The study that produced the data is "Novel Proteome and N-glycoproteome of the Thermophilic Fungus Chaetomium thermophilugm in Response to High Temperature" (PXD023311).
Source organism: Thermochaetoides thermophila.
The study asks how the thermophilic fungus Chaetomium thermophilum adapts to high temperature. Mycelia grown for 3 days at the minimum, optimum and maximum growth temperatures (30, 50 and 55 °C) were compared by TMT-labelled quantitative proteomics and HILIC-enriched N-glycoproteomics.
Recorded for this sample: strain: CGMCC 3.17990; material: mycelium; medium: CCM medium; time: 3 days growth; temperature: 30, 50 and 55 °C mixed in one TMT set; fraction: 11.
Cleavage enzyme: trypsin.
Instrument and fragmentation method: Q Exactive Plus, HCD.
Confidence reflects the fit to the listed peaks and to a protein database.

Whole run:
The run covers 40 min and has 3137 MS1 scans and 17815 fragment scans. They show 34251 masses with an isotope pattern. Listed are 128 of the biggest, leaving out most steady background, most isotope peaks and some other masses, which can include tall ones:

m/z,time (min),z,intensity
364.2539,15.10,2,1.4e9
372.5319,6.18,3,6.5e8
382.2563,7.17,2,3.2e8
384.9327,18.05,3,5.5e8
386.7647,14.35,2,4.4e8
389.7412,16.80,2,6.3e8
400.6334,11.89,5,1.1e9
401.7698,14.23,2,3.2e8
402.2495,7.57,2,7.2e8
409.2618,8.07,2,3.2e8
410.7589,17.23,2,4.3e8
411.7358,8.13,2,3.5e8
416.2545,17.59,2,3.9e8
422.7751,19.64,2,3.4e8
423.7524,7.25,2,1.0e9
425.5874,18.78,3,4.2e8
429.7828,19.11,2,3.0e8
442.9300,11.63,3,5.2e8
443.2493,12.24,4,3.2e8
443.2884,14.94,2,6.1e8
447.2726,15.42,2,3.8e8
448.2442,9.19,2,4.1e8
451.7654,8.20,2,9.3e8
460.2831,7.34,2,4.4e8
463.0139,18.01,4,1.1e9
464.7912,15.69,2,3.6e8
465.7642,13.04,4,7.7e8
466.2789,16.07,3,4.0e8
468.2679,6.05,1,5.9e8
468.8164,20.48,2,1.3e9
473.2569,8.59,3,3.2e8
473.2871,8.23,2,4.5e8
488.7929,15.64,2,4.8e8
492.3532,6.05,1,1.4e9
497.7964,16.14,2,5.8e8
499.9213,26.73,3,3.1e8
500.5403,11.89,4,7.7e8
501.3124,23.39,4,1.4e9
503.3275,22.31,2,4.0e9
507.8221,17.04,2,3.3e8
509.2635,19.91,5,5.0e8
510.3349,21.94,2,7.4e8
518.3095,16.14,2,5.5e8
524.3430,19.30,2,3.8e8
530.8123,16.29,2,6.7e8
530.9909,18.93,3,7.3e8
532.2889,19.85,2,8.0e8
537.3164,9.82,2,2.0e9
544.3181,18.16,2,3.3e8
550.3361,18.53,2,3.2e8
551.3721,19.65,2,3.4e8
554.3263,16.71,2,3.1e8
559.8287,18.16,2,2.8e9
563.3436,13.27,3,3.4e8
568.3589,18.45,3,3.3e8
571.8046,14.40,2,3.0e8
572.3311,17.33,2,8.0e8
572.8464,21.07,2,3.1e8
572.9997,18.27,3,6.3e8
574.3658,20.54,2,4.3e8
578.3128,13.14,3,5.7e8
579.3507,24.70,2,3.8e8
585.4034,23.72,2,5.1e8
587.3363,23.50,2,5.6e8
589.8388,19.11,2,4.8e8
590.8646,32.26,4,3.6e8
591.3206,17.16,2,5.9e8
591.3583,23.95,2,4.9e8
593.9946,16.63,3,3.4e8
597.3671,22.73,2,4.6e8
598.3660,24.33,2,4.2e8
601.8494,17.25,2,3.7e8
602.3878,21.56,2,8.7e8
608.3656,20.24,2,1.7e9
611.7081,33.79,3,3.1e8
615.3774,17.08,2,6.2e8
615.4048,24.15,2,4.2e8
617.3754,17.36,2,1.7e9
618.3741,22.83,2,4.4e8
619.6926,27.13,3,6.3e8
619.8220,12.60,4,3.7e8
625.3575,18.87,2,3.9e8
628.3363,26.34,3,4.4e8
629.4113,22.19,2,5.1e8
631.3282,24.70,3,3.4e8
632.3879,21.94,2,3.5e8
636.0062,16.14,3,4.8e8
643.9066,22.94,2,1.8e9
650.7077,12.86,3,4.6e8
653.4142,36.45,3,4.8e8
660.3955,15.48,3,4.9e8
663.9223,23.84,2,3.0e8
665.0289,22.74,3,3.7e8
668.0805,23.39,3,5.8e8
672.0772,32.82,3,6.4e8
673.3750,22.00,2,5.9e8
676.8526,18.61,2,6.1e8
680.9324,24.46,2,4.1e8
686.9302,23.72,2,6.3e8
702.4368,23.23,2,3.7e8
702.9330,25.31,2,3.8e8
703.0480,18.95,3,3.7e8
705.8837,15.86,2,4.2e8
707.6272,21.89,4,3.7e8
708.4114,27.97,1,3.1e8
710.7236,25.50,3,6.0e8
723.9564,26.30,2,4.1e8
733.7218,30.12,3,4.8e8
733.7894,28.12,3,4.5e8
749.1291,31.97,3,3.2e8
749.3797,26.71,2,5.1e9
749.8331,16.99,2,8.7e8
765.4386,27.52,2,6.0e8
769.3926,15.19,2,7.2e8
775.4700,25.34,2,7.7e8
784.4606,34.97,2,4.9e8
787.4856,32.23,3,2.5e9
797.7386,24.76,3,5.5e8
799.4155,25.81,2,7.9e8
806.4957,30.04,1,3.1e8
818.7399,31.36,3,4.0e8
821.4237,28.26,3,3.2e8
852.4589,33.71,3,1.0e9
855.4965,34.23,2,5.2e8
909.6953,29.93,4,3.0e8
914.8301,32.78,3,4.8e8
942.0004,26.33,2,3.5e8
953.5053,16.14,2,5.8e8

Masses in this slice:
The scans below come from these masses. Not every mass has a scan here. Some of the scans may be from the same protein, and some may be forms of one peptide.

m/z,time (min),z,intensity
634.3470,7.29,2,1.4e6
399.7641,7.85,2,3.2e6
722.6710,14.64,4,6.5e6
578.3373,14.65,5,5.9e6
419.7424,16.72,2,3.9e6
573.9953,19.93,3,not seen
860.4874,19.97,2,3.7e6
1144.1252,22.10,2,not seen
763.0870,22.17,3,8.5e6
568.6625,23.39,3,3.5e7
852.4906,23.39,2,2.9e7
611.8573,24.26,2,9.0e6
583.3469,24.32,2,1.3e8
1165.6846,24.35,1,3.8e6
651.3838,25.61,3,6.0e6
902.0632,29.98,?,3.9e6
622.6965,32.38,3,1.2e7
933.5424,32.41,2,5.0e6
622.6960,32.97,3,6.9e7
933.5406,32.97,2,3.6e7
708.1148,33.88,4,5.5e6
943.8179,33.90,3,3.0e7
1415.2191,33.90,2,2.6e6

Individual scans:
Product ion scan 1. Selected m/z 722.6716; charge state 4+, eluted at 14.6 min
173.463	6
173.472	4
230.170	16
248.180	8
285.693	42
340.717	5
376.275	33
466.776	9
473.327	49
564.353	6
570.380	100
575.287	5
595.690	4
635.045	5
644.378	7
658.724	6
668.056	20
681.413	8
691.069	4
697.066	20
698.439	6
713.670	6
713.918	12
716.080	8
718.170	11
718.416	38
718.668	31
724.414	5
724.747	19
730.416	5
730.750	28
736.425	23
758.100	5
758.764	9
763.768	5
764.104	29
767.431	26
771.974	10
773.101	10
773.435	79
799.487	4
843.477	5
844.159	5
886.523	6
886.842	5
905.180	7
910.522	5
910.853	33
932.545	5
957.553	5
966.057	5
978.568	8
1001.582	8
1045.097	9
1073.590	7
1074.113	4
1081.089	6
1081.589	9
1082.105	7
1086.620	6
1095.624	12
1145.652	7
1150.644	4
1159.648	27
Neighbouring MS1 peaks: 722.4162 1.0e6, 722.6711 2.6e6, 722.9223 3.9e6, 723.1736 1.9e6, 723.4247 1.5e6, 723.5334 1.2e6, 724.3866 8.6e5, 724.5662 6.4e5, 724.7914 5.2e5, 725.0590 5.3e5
Possible peptides:
- (tmt)-ESEK(tmt)PVGK(tmt)PGSFASTQPPK(tmt) [99%]
From: Aminopeptidase-like protein (CTHT_0065300, G0SG74, Chaetomium thermophilum)
Fragment assignments: 376.275 = y1, 473.327 = y2, 570.380 = y3, 285.693 = y3++, 698.439 = y4, 799.487 = y5, 886.523 = y6, 957.553 = y7, 978.568 = y15++, 575.287 = b3, 932.545 = b4, 466.776 = b4++, 771.974 = b8++, 966.057 = b12++, 644.378 = b12+++, 1001.582 = b13++, 668.056 = b13+++, 1045.097 = b14++, 697.066 = b14+++, 1095.624 = b15++, 730.750 = b15+++, 1159.648 = b16++, 773.435 = b16+++, 681.413 = y4-NH3, 1086.620 = y8-H2O, 843.477 = y12-NH3++, 1150.644 = b16-H2O++, 718.170 = precursor-H2O++++, 718.416 = precursor-NH3++++, 230.170 = cleaved tag, 718.668 = precursor-NH3++++ iso1

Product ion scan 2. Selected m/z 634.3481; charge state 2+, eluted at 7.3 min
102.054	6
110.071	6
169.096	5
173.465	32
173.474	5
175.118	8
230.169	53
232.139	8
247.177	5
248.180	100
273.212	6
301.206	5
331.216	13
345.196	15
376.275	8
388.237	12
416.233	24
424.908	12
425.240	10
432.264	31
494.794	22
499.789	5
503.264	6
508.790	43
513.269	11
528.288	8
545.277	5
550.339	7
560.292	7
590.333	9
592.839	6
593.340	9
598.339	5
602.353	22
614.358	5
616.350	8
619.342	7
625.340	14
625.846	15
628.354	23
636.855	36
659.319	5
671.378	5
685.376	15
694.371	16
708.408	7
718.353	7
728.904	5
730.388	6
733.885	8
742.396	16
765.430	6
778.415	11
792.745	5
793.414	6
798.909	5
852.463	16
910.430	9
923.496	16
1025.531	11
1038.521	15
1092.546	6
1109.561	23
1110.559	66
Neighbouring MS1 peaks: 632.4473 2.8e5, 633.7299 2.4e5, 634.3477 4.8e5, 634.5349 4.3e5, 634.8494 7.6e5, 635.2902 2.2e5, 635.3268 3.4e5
Possible peptides:
- (tmt)-DASGGTSSK(tmt) [99%]
From: Carboxylic ester hydrolase (CTHT_0020750, G0S3E7, Chaetomium thermophilum)
Fragment assignments: 376.275 = y1, 550.339 = y3, 708.408 = y5, 765.430 = y6, 852.463 = y7, 923.496 = y8, 345.196 = b1, 416.233 = b2, 503.264 = b3, 560.292 = b4, 718.353 = b6, 388.237 = a2, 625.340 = precursor-H2O++, 230.169 = cleaved tag, 625.846 = precursor-H2O++ iso1

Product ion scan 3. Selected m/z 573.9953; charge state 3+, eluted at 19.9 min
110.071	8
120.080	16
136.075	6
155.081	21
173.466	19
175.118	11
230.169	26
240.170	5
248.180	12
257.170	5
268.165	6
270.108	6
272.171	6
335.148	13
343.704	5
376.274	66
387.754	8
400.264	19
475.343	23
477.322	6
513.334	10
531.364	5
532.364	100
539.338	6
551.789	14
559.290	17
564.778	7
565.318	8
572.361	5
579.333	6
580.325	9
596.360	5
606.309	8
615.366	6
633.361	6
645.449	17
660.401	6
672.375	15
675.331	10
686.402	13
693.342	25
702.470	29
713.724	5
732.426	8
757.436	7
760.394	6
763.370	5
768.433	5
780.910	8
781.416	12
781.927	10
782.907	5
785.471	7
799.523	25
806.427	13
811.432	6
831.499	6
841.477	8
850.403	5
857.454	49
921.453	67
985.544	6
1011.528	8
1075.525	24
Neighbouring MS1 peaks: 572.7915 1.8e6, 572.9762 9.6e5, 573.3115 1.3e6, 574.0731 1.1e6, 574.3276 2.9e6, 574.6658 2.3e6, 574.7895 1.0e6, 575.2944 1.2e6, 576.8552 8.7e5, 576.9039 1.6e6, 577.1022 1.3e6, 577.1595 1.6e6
Possible peptides:
- (tmt)-AM(ox)TGSLDPGLGVK(tmt) [99%]
From: Aminopeptidase-like protein (CTHT_0065300, G0SG74, Chaetomium thermophilum)
Fragment assignments: 376.274 = y1, 475.343 = y2, 532.364 = y3, 645.449 = y4, 702.470 = y5, 799.523 = y6, 400.264 = y6++, 606.309 = b4, 693.342 = b5, 806.427 = b6, 921.453 = b7, 1075.525 = b9, 675.331 = b5-H2O, 857.454 = b7-CH4SO, 1011.528 = b9-CH4SO, 155.081 = int(PG), 268.165 = int(PGL), 270.108 = int(DPG), 230.169 = cleaved tag

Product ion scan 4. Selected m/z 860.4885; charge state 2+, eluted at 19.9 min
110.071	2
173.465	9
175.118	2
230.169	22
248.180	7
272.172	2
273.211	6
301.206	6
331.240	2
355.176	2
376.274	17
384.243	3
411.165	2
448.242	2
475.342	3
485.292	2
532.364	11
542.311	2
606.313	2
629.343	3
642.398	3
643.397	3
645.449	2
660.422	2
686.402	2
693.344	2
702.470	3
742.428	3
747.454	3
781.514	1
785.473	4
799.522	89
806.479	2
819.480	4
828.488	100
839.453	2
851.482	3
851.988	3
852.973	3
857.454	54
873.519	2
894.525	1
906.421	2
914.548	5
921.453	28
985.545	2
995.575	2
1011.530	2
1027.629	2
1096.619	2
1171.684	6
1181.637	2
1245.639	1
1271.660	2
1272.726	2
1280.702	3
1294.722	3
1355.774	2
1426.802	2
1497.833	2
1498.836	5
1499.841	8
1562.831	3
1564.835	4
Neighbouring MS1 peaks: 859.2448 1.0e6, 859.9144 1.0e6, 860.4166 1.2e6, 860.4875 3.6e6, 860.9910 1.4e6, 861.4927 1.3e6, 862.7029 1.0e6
The same neutral mass as scan 3, in a different charge state and at about the same time. The peaks in common include that scan's b5, b7, y1, y2, y3, y4, y5 and y6.
Possible peptides:
- (tmt)-AM(ox)TGSLDPGLGVK(tmt) [99%]
From: Aminopeptidase-like protein (CTHT_0065300, G0SG74, Chaetomium thermophilum)
Fragment assignments: 376.274 = y1, 475.342 = y2, 532.364 = y3, 645.449 = y4, 702.470 = y5, 799.522 = y6, 914.548 = y7, 1027.629 = y8, 1171.684 = y10, 1272.726 = y11, 301.206 = b1, 448.242 = b2, 606.313 = b4, 693.344 = b5, 921.453 = b7, 1245.639 = b11, 1355.774 = y12-CH4SO, 384.243 = b2-CH4SO, 485.292 = b3-CH4SO, 542.311 = b4-CH4SO, 629.343 = b5-CH4SO, 742.428 = b6-CH4SO, 857.454 = b7-CH4SO, 1011.530 = b9-CH4SO, 1181.637 = b11-CH4SO, 1280.702 = b12-CH4SO, 273.211 = a1, 828.488 = precursor-CH4SO++, 851.482 = precursor-H2O++, 230.169 = cleaved tag, 851.988 = precursor-H2O++ iso1

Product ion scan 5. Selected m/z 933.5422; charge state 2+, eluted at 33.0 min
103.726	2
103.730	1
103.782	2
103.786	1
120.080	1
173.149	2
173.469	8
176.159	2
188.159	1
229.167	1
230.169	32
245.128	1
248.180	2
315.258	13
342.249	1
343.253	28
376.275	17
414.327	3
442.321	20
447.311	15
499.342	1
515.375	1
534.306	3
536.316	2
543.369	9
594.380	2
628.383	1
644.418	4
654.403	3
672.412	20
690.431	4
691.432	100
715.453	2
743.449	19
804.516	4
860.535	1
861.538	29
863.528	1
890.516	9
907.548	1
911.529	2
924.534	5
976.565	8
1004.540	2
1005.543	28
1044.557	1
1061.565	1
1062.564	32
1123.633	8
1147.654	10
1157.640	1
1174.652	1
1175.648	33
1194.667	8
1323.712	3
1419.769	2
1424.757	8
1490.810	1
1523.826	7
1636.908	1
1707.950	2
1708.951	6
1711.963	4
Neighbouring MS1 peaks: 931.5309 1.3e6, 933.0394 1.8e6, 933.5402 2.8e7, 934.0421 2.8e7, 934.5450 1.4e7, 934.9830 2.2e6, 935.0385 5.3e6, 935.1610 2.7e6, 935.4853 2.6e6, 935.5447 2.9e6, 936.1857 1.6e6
Possible peptides:
- (tmt)-IVTEAFN(deam)GIPFAK(tmt) [99%]
From: Carboxylic ester hydrolase (CTHT_0020750, G0S3E7, Chaetomium thermophilum)
Fragment assignments: 376.275 = y1, 447.311 = y2, 594.380 = y3, 691.432 = y4, 804.516 = y5, 861.538 = y6, 976.565 = y7, 1123.633 = y8, 1194.667 = y9, 1323.712 = y10, 1424.757 = y11, 1523.826 = y12, 343.253 = b1, 442.321 = b2, 543.369 = b3, 672.412 = b4, 743.449 = b5, 890.516 = b6, 1005.543 = b7, 1062.564 = b8, 1175.648 = b9, 1419.769 = b11, 1490.810 = b12, 654.403 = b4-H2O, 1044.557 = b8-H2O, 1157.640 = b9-H2O, 315.258 = a1, 414.327 = a2, 515.375 = a3, 644.418 = a4, 715.453 = a5, 1147.654 = a9, 924.534 = precursor-H2O++, 245.128 = int(PF), 120.080 = immonium F, 230.169 = cleaved tag

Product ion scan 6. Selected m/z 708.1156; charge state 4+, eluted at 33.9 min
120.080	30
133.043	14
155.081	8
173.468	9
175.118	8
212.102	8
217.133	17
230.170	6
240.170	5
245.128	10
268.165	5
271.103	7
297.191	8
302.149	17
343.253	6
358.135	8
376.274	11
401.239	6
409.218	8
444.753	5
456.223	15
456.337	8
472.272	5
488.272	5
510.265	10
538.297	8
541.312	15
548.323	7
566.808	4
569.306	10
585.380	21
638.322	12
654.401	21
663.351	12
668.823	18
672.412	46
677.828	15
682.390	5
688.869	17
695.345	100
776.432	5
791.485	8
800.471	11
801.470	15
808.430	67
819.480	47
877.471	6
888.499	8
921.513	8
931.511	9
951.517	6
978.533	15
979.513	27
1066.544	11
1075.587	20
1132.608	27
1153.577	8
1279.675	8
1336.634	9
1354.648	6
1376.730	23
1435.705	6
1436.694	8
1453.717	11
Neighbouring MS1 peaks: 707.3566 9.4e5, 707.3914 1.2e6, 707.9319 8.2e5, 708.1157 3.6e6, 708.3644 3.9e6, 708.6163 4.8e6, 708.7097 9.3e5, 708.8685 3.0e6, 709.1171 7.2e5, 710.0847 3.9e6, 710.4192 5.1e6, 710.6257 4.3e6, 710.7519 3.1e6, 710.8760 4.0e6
Possible peptides:
- (tmt)-ILESFC(cam)SSNSVPFGPGILGQTYAR [99%]
From: Aminopeptidase-like protein (CTHT_0065300, G0SG74, Chaetomium thermophilum)
Fragment assignments: 175.118 = y1, 409.218 = y3, 510.265 = y4, 638.322 = y5, 695.345 = y6, 808.430 = y7, 921.513 = y8, 978.533 = y9, 1075.587 = y10, 538.297 = y10++, 1132.608 = y11, 566.808 = y11++, 1279.675 = y12, 1376.730 = y13, 688.869 = y13++, 343.253 = b1, 456.337 = b2, 585.380 = b3, 672.412 = b4, 819.480 = b5, 979.513 = b6, 1066.544 = b7, 1153.577 = b8, 1354.648 = b10, 1453.717 = b11, 654.401 = b4-H2O, 801.470 = b5-H2O, 1336.634 = b10-H2O, 1435.705 = b11-H2O, 1436.694 = b11-NH3, 791.485 = a5, 951.517 = a6, 155.081 = int(GP), 212.102 = int(GPG), 217.133 = int(PF-CO), 245.128 = int(PF), 268.165 = int(PGI), 302.149 = int(PFG), 456.223 = int(PFGPG), 569.306 = int(PFGPGI), 120.080 = immonium F, 133.043 = immonium C(cam), 230.170 = cleaved tag

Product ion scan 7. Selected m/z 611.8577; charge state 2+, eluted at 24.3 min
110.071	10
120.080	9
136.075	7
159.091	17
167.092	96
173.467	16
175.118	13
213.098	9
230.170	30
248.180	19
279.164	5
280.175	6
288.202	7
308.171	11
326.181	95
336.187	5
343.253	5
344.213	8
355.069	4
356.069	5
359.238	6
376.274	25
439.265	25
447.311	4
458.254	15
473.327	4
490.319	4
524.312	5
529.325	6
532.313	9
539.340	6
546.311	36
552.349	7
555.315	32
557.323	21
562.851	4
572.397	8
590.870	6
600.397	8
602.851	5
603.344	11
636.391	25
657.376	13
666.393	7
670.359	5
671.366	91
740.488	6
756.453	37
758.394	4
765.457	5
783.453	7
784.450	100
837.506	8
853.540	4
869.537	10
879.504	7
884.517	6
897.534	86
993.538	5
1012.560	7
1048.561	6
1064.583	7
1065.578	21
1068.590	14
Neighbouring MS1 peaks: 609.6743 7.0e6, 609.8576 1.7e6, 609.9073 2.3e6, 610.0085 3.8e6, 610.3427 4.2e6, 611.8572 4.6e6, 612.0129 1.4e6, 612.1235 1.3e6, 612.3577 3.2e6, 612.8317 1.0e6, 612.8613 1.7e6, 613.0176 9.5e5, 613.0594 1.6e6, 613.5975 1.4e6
Possible peptides:
- (tmt)-NNVNILH(cam)I [90%]
From: Carboxylic ester hydrolase (CTHT_0020750, G0S3E7, Chaetomium thermophilum)
Fragment assignments: 326.181 = y2, 439.265 = y3, 552.349 = y4, 666.393 = y5, 765.457 = y6, 879.504 = y7, 344.213 = b1, 458.254 = b2, 557.323 = b3, 671.366 = b4, 784.450 = b5, 897.534 = b6, 546.311 = b7++, 308.171 = y2-H2O, 529.325 = a3, 756.453 = a5, 869.537 = a6, 602.851 = precursor-H2O++, 603.344 = precursor-NH3++, 110.071 = immonium H, 230.170 = cleaved tag

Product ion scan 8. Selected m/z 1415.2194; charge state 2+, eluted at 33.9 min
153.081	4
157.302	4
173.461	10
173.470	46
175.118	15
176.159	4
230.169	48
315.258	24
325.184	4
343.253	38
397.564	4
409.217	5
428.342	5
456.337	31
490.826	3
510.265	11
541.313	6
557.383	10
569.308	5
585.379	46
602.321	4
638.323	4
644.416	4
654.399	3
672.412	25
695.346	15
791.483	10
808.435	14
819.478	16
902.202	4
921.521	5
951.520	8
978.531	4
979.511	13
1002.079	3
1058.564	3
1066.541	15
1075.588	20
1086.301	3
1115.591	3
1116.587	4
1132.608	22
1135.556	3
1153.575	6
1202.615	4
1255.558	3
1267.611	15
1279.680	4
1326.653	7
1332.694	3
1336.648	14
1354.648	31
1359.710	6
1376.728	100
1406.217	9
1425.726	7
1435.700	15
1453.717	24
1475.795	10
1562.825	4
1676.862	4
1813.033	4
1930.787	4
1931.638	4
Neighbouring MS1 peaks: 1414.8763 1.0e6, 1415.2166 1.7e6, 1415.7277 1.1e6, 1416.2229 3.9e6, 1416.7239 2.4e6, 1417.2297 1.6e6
The same neutral mass as scan 6, at another charge and at about the same time. The peaks in common include scan 6's y6, y7, y8, y9, y10, y11, y12 and y13.
Possible peptides:
- (tmt)-ILESFC(cam)SSNSVPFGPGILGQTYAR [99%]
From: Aminopeptidase-like protein (CTHT_0065300, G0SG74, Chaetomium thermophilum)
Fragment assignments: 175.118 = y1, 409.217 = y3, 510.265 = y4, 638.323 = y5, 695.346 = y6, 808.435 = y7, 921.521 = y8, 978.531 = y9, 1075.588 = y10, 1132.608 = y11, 1279.680 = y12, 1376.728 = y13, 1475.795 = y14, 1562.825 = y15, 1676.862 = y16, 343.253 = b1, 456.337 = b2, 585.379 = b3, 672.412 = b4, 819.478 = b5, 979.511 = b6, 1066.541 = b7, 1153.575 = b8, 1267.611 = b9, 1354.648 = b10, 1453.717 = b11, 1058.564 = y10-NH3, 1115.591 = y11-NH3, 1359.710 = y13-NH3, 654.399 = b4-H2O, 1135.556 = b8-H2O, 1336.648 = b10-H2O, 1435.700 = b11-H2O, 315.258 = a1, 428.342 = a2, 557.383 = a3, 644.416 = a4, 791.483 = a5, 951.520 = a6, 1326.653 = a10, 1425.726 = a11, 1406.217 = precursor-H2O++, 325.184 = int(GPGI), 569.308 = int(PFGPGI), 230.169 = cleaved tag, 1116.587 = y11-NH3 iso1

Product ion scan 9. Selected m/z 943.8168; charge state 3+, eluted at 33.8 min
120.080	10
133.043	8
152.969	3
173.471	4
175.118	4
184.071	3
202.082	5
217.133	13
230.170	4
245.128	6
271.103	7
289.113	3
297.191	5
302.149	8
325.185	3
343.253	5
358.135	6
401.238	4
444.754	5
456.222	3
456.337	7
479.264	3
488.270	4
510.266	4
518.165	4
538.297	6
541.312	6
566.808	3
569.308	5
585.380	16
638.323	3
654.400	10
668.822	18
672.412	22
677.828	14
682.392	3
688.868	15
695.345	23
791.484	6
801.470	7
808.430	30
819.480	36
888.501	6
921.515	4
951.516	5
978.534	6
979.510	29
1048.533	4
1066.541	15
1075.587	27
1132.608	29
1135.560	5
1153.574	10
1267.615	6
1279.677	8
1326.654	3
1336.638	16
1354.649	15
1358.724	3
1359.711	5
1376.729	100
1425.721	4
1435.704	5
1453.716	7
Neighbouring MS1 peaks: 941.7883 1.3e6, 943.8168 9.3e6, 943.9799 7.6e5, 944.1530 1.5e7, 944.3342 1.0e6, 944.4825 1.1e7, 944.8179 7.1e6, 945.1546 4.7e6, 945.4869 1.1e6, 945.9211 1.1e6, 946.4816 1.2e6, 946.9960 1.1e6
The same neutral mass as scan 8, at another charge and at about the same time. Shared peaks include that scan's y6, y7, y8, y9, y10, y11, y12 and y13.
Possible peptides:
- (tmt)-ILESFC(cam)SSNSVPFGPGILGQTYAR [99%]
From: Aminopeptidase-like protein (CTHT_0065300, G0SG74, Chaetomium thermophilum)
Fragment assignments: 175.118 = y1, 510.266 = y4, 638.323 = y5, 695.345 = y6, 808.430 = y7, 921.515 = y8, 978.534 = y9, 1075.587 = y10, 538.297 = y10++, 1132.608 = y11, 566.808 = y11++, 1279.677 = y12, 1376.729 = y13, 688.868 = y13++, 343.253 = b1, 456.337 = b2, 585.380 = b3, 672.412 = b4, 819.480 = b5, 979.510 = b6, 1066.541 = b7, 1153.574 = b8, 1267.615 = b9, 1354.649 = b10, 1453.716 = b11, 1358.724 = y13-H2O, 1359.711 = y13-NH3, 654.400 = b4-H2O, 801.470 = b5-H2O, 1048.533 = b7-H2O, 1135.560 = b8-H2O, 1336.638 = b10-H2O, 1435.704 = b11-H2O, 791.484 = a5, 951.516 = a6, 1326.654 = a10, 1425.721 = a11, 184.071 = int(SN-H2O), 202.082 = int(SN), 217.133 = int(PF-CO), 245.128 = int(PF), 271.103 = int(SSN-H2O), 289.113 = int(SSN), 302.149 = int(PFG), 325.185 = int(GPGI), 456.222 = int(PFGPG), 569.308 = int(PFGPGI), 120.080 = immonium F, 133.043 = immonium C(cam), 230.170 = cleaved tag

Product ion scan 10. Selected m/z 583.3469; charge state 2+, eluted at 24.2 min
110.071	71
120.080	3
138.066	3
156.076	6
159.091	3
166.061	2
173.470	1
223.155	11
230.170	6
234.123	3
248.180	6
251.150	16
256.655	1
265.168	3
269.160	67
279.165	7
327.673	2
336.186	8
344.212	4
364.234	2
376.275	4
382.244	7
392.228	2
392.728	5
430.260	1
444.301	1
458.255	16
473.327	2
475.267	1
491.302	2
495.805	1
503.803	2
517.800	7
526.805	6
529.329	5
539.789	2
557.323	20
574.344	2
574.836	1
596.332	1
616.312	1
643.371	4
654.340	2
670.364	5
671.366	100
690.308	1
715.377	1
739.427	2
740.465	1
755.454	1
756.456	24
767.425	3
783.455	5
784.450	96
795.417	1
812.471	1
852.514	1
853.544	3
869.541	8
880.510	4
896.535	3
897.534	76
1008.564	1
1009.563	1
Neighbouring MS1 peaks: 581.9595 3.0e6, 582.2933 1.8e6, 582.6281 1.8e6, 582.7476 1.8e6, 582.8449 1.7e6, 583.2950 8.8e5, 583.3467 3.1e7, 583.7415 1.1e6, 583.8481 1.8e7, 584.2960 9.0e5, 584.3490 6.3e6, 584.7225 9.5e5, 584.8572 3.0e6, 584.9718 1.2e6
Relative to scan 7, this peptide measures about 57.02 Da lighter. Recurring here: that scan's b1, b2, b3, b4, b5 and b6. Moved by the same mass, divided by the ion's charge: scan 7's b7++ to 517.800, y2 to 269.160, y3 to 382.244.
Possible peptides:
- (tmt)-NNVNILHI [99%]
From: Carboxylic ester hydrolase (CTHT_0020750, G0S3E7, Chaetomium thermophilum)
Fragment assignments: 269.160 = y2, 382.244 = y3, 344.212 = b1, 458.255 = b2, 557.323 = b3, 671.366 = b4, 784.450 = b5, 897.534 = b6, 517.800 = b7++, 251.150 = y2-H2O, 364.234 = y3-H2O, 654.340 = b4-NH3, 767.425 = b5-NH3, 880.510 = b6-NH3, 430.260 = a2, 529.329 = a3, 643.371 = a4, 756.456 = a5, 869.541 = a6, 574.344 = precursor-H2O++, 574.836 = precursor-NH3++, 110.071 = immonium H, 230.170 = cleaved tag

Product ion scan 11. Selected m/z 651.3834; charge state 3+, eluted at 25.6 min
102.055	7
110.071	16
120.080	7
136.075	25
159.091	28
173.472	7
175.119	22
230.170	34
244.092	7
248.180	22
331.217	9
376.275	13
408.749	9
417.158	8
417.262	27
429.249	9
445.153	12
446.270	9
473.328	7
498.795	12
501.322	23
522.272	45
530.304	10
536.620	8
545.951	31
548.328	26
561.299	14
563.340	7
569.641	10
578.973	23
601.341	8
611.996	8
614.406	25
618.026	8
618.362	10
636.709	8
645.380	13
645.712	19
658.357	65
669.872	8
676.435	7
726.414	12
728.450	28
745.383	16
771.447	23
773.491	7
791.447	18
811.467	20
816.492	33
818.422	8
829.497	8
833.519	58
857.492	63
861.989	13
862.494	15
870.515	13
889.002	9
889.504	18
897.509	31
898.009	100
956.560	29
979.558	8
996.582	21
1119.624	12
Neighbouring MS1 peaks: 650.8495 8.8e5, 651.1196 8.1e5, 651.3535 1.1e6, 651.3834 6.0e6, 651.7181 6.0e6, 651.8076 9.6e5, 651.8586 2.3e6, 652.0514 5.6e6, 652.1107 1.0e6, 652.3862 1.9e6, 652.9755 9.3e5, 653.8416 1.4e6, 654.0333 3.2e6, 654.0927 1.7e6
Possible peptides:
- (tmt)-TGLLNEVYPGFK(tmt)R [99%]
From: Carboxylic ester hydrolase (CTHT_0020750, G0S3E7, Chaetomium thermophilum)
Fragment assignments: 175.119 = y1, 833.519 = y5, 417.262 = y5++, 996.582 = y6, 498.795 = y6++, 548.328 = y7++, 669.872 = y9++, 726.414 = y10++, 811.467 = y12++, 331.217 = b1, 501.322 = b3, 614.406 = b4, 728.450 = b5, 857.492 = b6, 956.560 = b7, 1119.624 = b8, 816.492 = y5-NH3, 408.749 = y5-NH3++, 979.558 = y6-NH3, 473.328 = a3, 829.497 = a6, 645.380 = precursor-H2O+++, 645.712 = precursor-NH3+++, 244.092 = int(NE), 102.055 = immonium E, 120.080 = immonium F, 136.075 = immonium Y, 230.170 = cleaved tag

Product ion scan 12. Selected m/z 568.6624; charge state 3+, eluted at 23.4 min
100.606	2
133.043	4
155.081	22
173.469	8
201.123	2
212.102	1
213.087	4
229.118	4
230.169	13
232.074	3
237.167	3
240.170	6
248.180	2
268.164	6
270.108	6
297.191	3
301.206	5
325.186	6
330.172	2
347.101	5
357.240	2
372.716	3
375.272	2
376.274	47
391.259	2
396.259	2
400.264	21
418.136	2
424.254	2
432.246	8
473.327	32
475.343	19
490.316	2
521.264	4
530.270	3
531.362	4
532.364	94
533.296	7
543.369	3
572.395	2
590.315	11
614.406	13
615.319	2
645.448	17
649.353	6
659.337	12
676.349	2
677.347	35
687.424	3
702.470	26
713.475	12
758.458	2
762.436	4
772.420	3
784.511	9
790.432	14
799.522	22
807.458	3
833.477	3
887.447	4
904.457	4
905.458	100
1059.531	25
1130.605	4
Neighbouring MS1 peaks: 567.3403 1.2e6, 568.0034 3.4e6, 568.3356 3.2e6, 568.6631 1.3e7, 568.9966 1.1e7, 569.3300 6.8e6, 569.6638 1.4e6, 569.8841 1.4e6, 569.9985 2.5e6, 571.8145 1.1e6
Relative to scan 4, this peptide measures about 16.00 Da lighter. The peaks in common include scan 4's b1, y1, y2, y3, y4, y5 and y6. Shifted by that mass: that scan's b2 to 432.246, b4 to 590.315, b5 to 677.347, b7 to 905.458.
Possible peptides:
- (tmt)-AMTGSLDPGLGVK(tmt) [99%]
From: Aminopeptidase-like protein (CTHT_0065300, G0SG74, Chaetomium thermophilum)
Fragment assignments: 376.274 = y1, 475.343 = y2, 532.364 = y3, 645.448 = y4, 702.470 = y5, 799.522 = y6, 400.264 = y6++, 301.206 = b1, 432.246 = b2, 533.296 = b3, 590.315 = b4, 677.347 = b5, 790.432 = b6, 905.458 = b7, 1059.531 = b9, 659.337 = b5-H2O, 772.420 = b6-H2O, 887.447 = b7-H2O, 649.353 = a5, 762.436 = a6, 155.081 = int(PG), 201.123 = int(SL), 213.087 = int(DP), 229.118 = int(LD), 268.164 = int(PGL), 270.108 = int(DPG), 325.186 = int(PGLG), 424.254 = int(PGLGV), 230.169 = cleaved tag

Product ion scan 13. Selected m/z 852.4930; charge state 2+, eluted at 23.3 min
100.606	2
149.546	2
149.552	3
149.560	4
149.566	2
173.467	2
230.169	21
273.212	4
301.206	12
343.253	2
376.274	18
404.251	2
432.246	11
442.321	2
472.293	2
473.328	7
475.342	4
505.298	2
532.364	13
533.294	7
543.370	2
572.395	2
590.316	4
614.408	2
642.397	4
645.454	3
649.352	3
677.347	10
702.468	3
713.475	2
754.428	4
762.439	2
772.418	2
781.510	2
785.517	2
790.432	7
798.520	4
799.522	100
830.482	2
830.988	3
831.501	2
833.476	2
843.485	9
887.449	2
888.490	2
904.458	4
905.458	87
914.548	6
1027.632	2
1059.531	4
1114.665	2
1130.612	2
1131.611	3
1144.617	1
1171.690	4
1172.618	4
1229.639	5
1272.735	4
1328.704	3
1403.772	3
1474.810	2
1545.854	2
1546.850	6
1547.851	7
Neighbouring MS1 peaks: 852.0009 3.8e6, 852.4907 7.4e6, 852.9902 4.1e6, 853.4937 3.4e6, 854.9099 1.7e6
The same neutral mass as scan 12, in a different charge state and at about the same time. Shared peaks include that scan's b7, b9, y1, y2, y3, y4, y5 and y6.
Possible peptides:
- (tmt)-AMTGSLDPGLGVK(tmt) [99%]
From: Aminopeptidase-like protein (CTHT_0065300, G0SG74, Chaetomium thermophilum)
Fragment assignments: 376.274 = y1, 475.342 = y2, 532.364 = y3, 645.454 = y4, 702.468 = y5, 799.522 = y6, 914.548 = y7, 1027.632 = y8, 1114.665 = y9, 1171.690 = y10, 1272.735 = y11, 1403.772 = y12, 301.206 = b1, 432.246 = b2, 533.294 = b3, 590.316 = b4, 677.347 = b5, 790.432 = b6, 905.458 = b7, 1059.531 = b9, 1172.618 = b10, 1229.639 = b11, 1328.704 = b12, 772.418 = b6-H2O, 887.449 = b7-H2O, 273.212 = a1, 404.251 = a2, 505.298 = a3, 649.352 = a5, 762.439 = a6, 1144.617 = a10, 843.485 = precursor-H2O++, 230.169 = cleaved tag

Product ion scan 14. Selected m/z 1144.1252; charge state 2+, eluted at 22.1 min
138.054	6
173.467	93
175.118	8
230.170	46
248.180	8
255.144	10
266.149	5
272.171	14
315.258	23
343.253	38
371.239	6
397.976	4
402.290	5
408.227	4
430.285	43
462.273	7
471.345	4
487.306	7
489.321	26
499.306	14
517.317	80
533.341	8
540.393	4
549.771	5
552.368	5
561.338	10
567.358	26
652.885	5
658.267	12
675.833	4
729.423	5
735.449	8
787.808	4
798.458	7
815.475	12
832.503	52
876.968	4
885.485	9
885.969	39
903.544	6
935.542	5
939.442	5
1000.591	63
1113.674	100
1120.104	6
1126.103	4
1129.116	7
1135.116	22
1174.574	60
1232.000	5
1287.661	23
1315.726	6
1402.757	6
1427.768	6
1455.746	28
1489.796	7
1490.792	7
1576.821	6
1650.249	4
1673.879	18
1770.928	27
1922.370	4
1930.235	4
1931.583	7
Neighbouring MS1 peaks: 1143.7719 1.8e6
Possible peptides:
- (tmt)-LSSPPSSSSDLPAPPAPVVPR [99%]
From: Ubiquitin-like domain-containing protein (CTHT_0006060, G0RYB1, Chaetomium thermophilum)
Fragment assignments: 175.118 = y1, 272.171 = y2, 371.239 = y3, 567.358 = y5, 735.449 = y7, 832.503 = y8, 903.544 = y9, 1000.591 = y10, 1113.674 = y11, 1315.726 = y13, 1402.757 = y14, 1489.796 = y15, 1576.821 = y16, 1673.879 = y17, 1770.928 = y18, 885.969 = y18++, 343.253 = b1, 430.285 = b2, 517.317 = b3, 798.458 = b6, 885.485 = b7, 1174.574 = b10, 1287.661 = b11, 1455.746 = b13, 255.144 = y2-NH3, 815.475 = y8-NH3, 876.968 = y18-H2O++, 499.306 = b3-H2O, 315.258 = a1, 402.290 = a2, 489.321 = a3, 1135.116 = precursor-H2O++, 266.149 = int(PAP), 462.273 = int(PPAPV), 561.338 = int(PPAPVV), 230.170 = cleaved tag, 1490.792 = y15 iso1

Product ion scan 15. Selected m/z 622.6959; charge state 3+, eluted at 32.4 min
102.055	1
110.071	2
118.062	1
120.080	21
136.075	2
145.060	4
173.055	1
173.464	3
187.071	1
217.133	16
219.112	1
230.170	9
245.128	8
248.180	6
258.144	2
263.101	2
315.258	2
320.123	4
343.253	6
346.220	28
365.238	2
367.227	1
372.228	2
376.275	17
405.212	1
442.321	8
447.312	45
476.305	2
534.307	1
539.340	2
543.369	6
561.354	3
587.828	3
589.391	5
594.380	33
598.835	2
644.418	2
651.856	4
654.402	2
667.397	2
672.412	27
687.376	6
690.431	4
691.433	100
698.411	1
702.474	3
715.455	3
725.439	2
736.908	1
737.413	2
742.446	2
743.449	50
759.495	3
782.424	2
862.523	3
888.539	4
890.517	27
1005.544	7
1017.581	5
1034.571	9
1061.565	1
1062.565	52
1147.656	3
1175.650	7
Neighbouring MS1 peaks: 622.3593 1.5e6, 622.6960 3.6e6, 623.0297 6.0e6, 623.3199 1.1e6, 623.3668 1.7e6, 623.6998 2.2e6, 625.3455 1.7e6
The same neutral mass as scan 5, in a different charge state. The peaks in common include that scan's b6, b7, b8, b9, y1, y2, y3 and y4.
Possible peptides:
- (tmt)-IVTEAFN(deam)GIPFAK(tmt) [95%]
From: Carboxylic ester hydrolase (CTHT_0020750, G0S3E7, Chaetomium thermophilum)
Fragment assignments: 376.275 = y1, 447.312 = y2, 594.380 = y3, 691.433 = y4, 346.220 = y4++, 343.253 = b1, 442.321 = b2, 543.369 = b3, 672.412 = b4, 743.449 = b5, 890.517 = b6, 1005.544 = b7, 1062.565 = b8, 1175.650 = b9, 654.402 = b4-H2O, 725.439 = b5-H2O, 315.258 = a1, 644.418 = a4, 715.455 = a5, 862.523 = a6, 1034.571 = a8, 1147.656 = a9, 145.060 = int(N(deam)G-CO), 173.055 = int(N(deam)G), 217.133 = int(PF-CO), 219.112 = int(AF), 245.128 = int(PF), 263.101 = int(FN(deam)), 320.123 = int(FN(deam)G), 102.055 = immonium E, 120.080 = immonium F, 230.170 = cleaved tag

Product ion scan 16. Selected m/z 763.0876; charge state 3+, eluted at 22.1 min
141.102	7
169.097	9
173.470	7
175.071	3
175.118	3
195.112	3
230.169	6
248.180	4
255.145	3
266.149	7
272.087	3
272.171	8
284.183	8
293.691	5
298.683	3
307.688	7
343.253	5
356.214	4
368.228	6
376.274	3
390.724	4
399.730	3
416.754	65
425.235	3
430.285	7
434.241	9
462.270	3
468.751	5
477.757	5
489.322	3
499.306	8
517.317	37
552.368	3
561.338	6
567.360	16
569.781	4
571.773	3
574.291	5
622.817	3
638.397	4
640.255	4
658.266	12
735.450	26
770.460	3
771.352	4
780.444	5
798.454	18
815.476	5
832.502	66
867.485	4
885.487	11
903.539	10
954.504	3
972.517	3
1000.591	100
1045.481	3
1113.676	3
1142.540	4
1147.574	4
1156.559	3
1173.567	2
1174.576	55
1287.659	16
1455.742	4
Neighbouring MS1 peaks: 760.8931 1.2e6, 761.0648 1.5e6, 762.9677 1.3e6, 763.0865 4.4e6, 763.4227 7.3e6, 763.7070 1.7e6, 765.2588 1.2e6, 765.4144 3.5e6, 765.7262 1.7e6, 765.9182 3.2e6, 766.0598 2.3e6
Same neutral mass as scan 14, in a different charge state and at about the same time. Recurring here: that scan's y1, y2, y5, y7, y8, y9, y10 and y11.
Possible peptides:
- (tmt)-LSSPPSSSSDLPAPPAPVVPR [99%]
From: Ubiquitin-like domain-containing protein (CTHT_0006060, G0RYB1, Chaetomium thermophilum)
Fragment assignments: 175.118 = y1, 272.171 = y2, 567.360 = y5, 284.183 = y5++, 638.397 = y6, 735.450 = y7, 368.228 = y7++, 832.502 = y8, 416.754 = y8++, 903.539 = y9, 1000.591 = y10, 1113.676 = y11, 343.253 = b1, 430.285 = b2, 517.317 = b3, 798.454 = b6, 885.487 = b7, 972.517 = b8, 1174.576 = b10, 1287.659 = b11, 1455.742 = b13, 255.145 = y2-NH3, 815.476 = y8-NH3, 499.306 = b3-H2O, 780.444 = b6-H2O, 954.504 = b8-H2O, 1156.559 = b10-H2O, 489.322 = a3, 770.460 = a6, 141.102 = int(PA-CO), 169.097 = int(PA), 175.071 = int(SS), 195.112 = int(PP), 266.149 = int(PAP), 434.241 = int(PAPPA), 462.270 = int(PPAPV), 561.338 = int(PPAPVV), 230.169 = cleaved tag

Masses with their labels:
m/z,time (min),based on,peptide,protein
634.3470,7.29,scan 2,(tmt)-DASGGTSSK(tmt),Carboxylic ester hydrolase (G0S3E7)
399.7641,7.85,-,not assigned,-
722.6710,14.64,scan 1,(tmt)-ESEK(tmt)PVGK(tmt)PGSFASTQPPK(tmt),Aminopeptidase-like protein (G0SG74)
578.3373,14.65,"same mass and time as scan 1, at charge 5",(tmt)-ESEK(tmt)PVGK(tmt)PGSFASTQPPK(tmt),Aminopeptidase-like protein (G0SG74)
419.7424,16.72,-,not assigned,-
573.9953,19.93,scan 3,(tmt)-AM(ox)TGSLDPGLGVK(tmt),Aminopeptidase-like protein (G0SG74)
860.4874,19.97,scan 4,(tmt)-AM(ox)TGSLDPGLGVK(tmt),Aminopeptidase-like protein (G0SG74)
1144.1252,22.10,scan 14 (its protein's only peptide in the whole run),(tmt)-LSSPPSSSSDLPAPPAPVVPR,Ubiquitin-like domain-containing protein (G0RYB1) (rests on one peptide)
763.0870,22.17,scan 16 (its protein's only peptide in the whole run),(tmt)-LSSPPSSSSDLPAPPAPVVPR,Ubiquitin-like domain-containing protein (G0RYB1) (rests on one peptide)
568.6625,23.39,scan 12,(tmt)-AMTGSLDPGLGVK(tmt),Aminopeptidase-like protein (G0SG74)
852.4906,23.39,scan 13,(tmt)-AMTGSLDPGLGVK(tmt),Aminopeptidase-like protein (G0SG74)
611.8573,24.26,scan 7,(tmt)-NNVNILH(cam)I,Carboxylic ester hydrolase (G0S3E7)
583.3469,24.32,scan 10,(tmt)-NNVNILHI,Carboxylic ester hydrolase (G0S3E7)
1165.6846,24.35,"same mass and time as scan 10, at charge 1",(tmt)-NNVNILHI,Carboxylic ester hydrolase (G0S3E7)
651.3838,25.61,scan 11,(tmt)-TGLLNEVYPGFK(tmt)R,Carboxylic ester hydrolase (G0S3E7)
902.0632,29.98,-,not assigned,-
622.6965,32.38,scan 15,(tmt)-IVTEAFN(deam)GIPFAK(tmt),Carboxylic ester hydrolase (G0S3E7)
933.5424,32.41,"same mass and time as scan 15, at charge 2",(tmt)-IVTEAFN(deam)GIPFAK(tmt),Carboxylic ester hydrolase (G0S3E7)
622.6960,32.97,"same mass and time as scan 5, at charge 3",(tmt)-IVTEAFN(deam)GIPFAK(tmt),Carboxylic ester hydrolase (G0S3E7)
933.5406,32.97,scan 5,(tmt)-IVTEAFN(deam)GIPFAK(tmt),Carboxylic ester hydrolase (G0S3E7)
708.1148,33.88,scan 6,(tmt)-ILESFC(cam)SSNSVPFGPGILGQTYAR,Aminopeptidase-like protein (G0SG74)
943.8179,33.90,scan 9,(tmt)-ILESFC(cam)SSNSVPFGPGILGQTYAR,Aminopeptidase-like protein (G0SG74)
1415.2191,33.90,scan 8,(tmt)-ILESFC(cam)SSNSVPFGPGILGQTYAR,Aminopeptidase-like protein (G0SG74)

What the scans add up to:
- Scans 1, 3, 4, 6, 8, 9, 12 and 13: 3 peptides of Aminopeptidase-like protein (CTHT_0065300, G0SG74, Chaetomium thermophilum). These scans cover residues 242-260, 361-384 and 489-501 of its 519 residues.
- Scans 2, 5, 7, 10, 11 and 15: 4 peptides of Carboxylic ester hydrolase (CTHT_0020750, G0S3E7, Chaetomium thermophilum). These scans cover residues 49-61, 424-436, 519-527 and 569-576 of its 576 residues.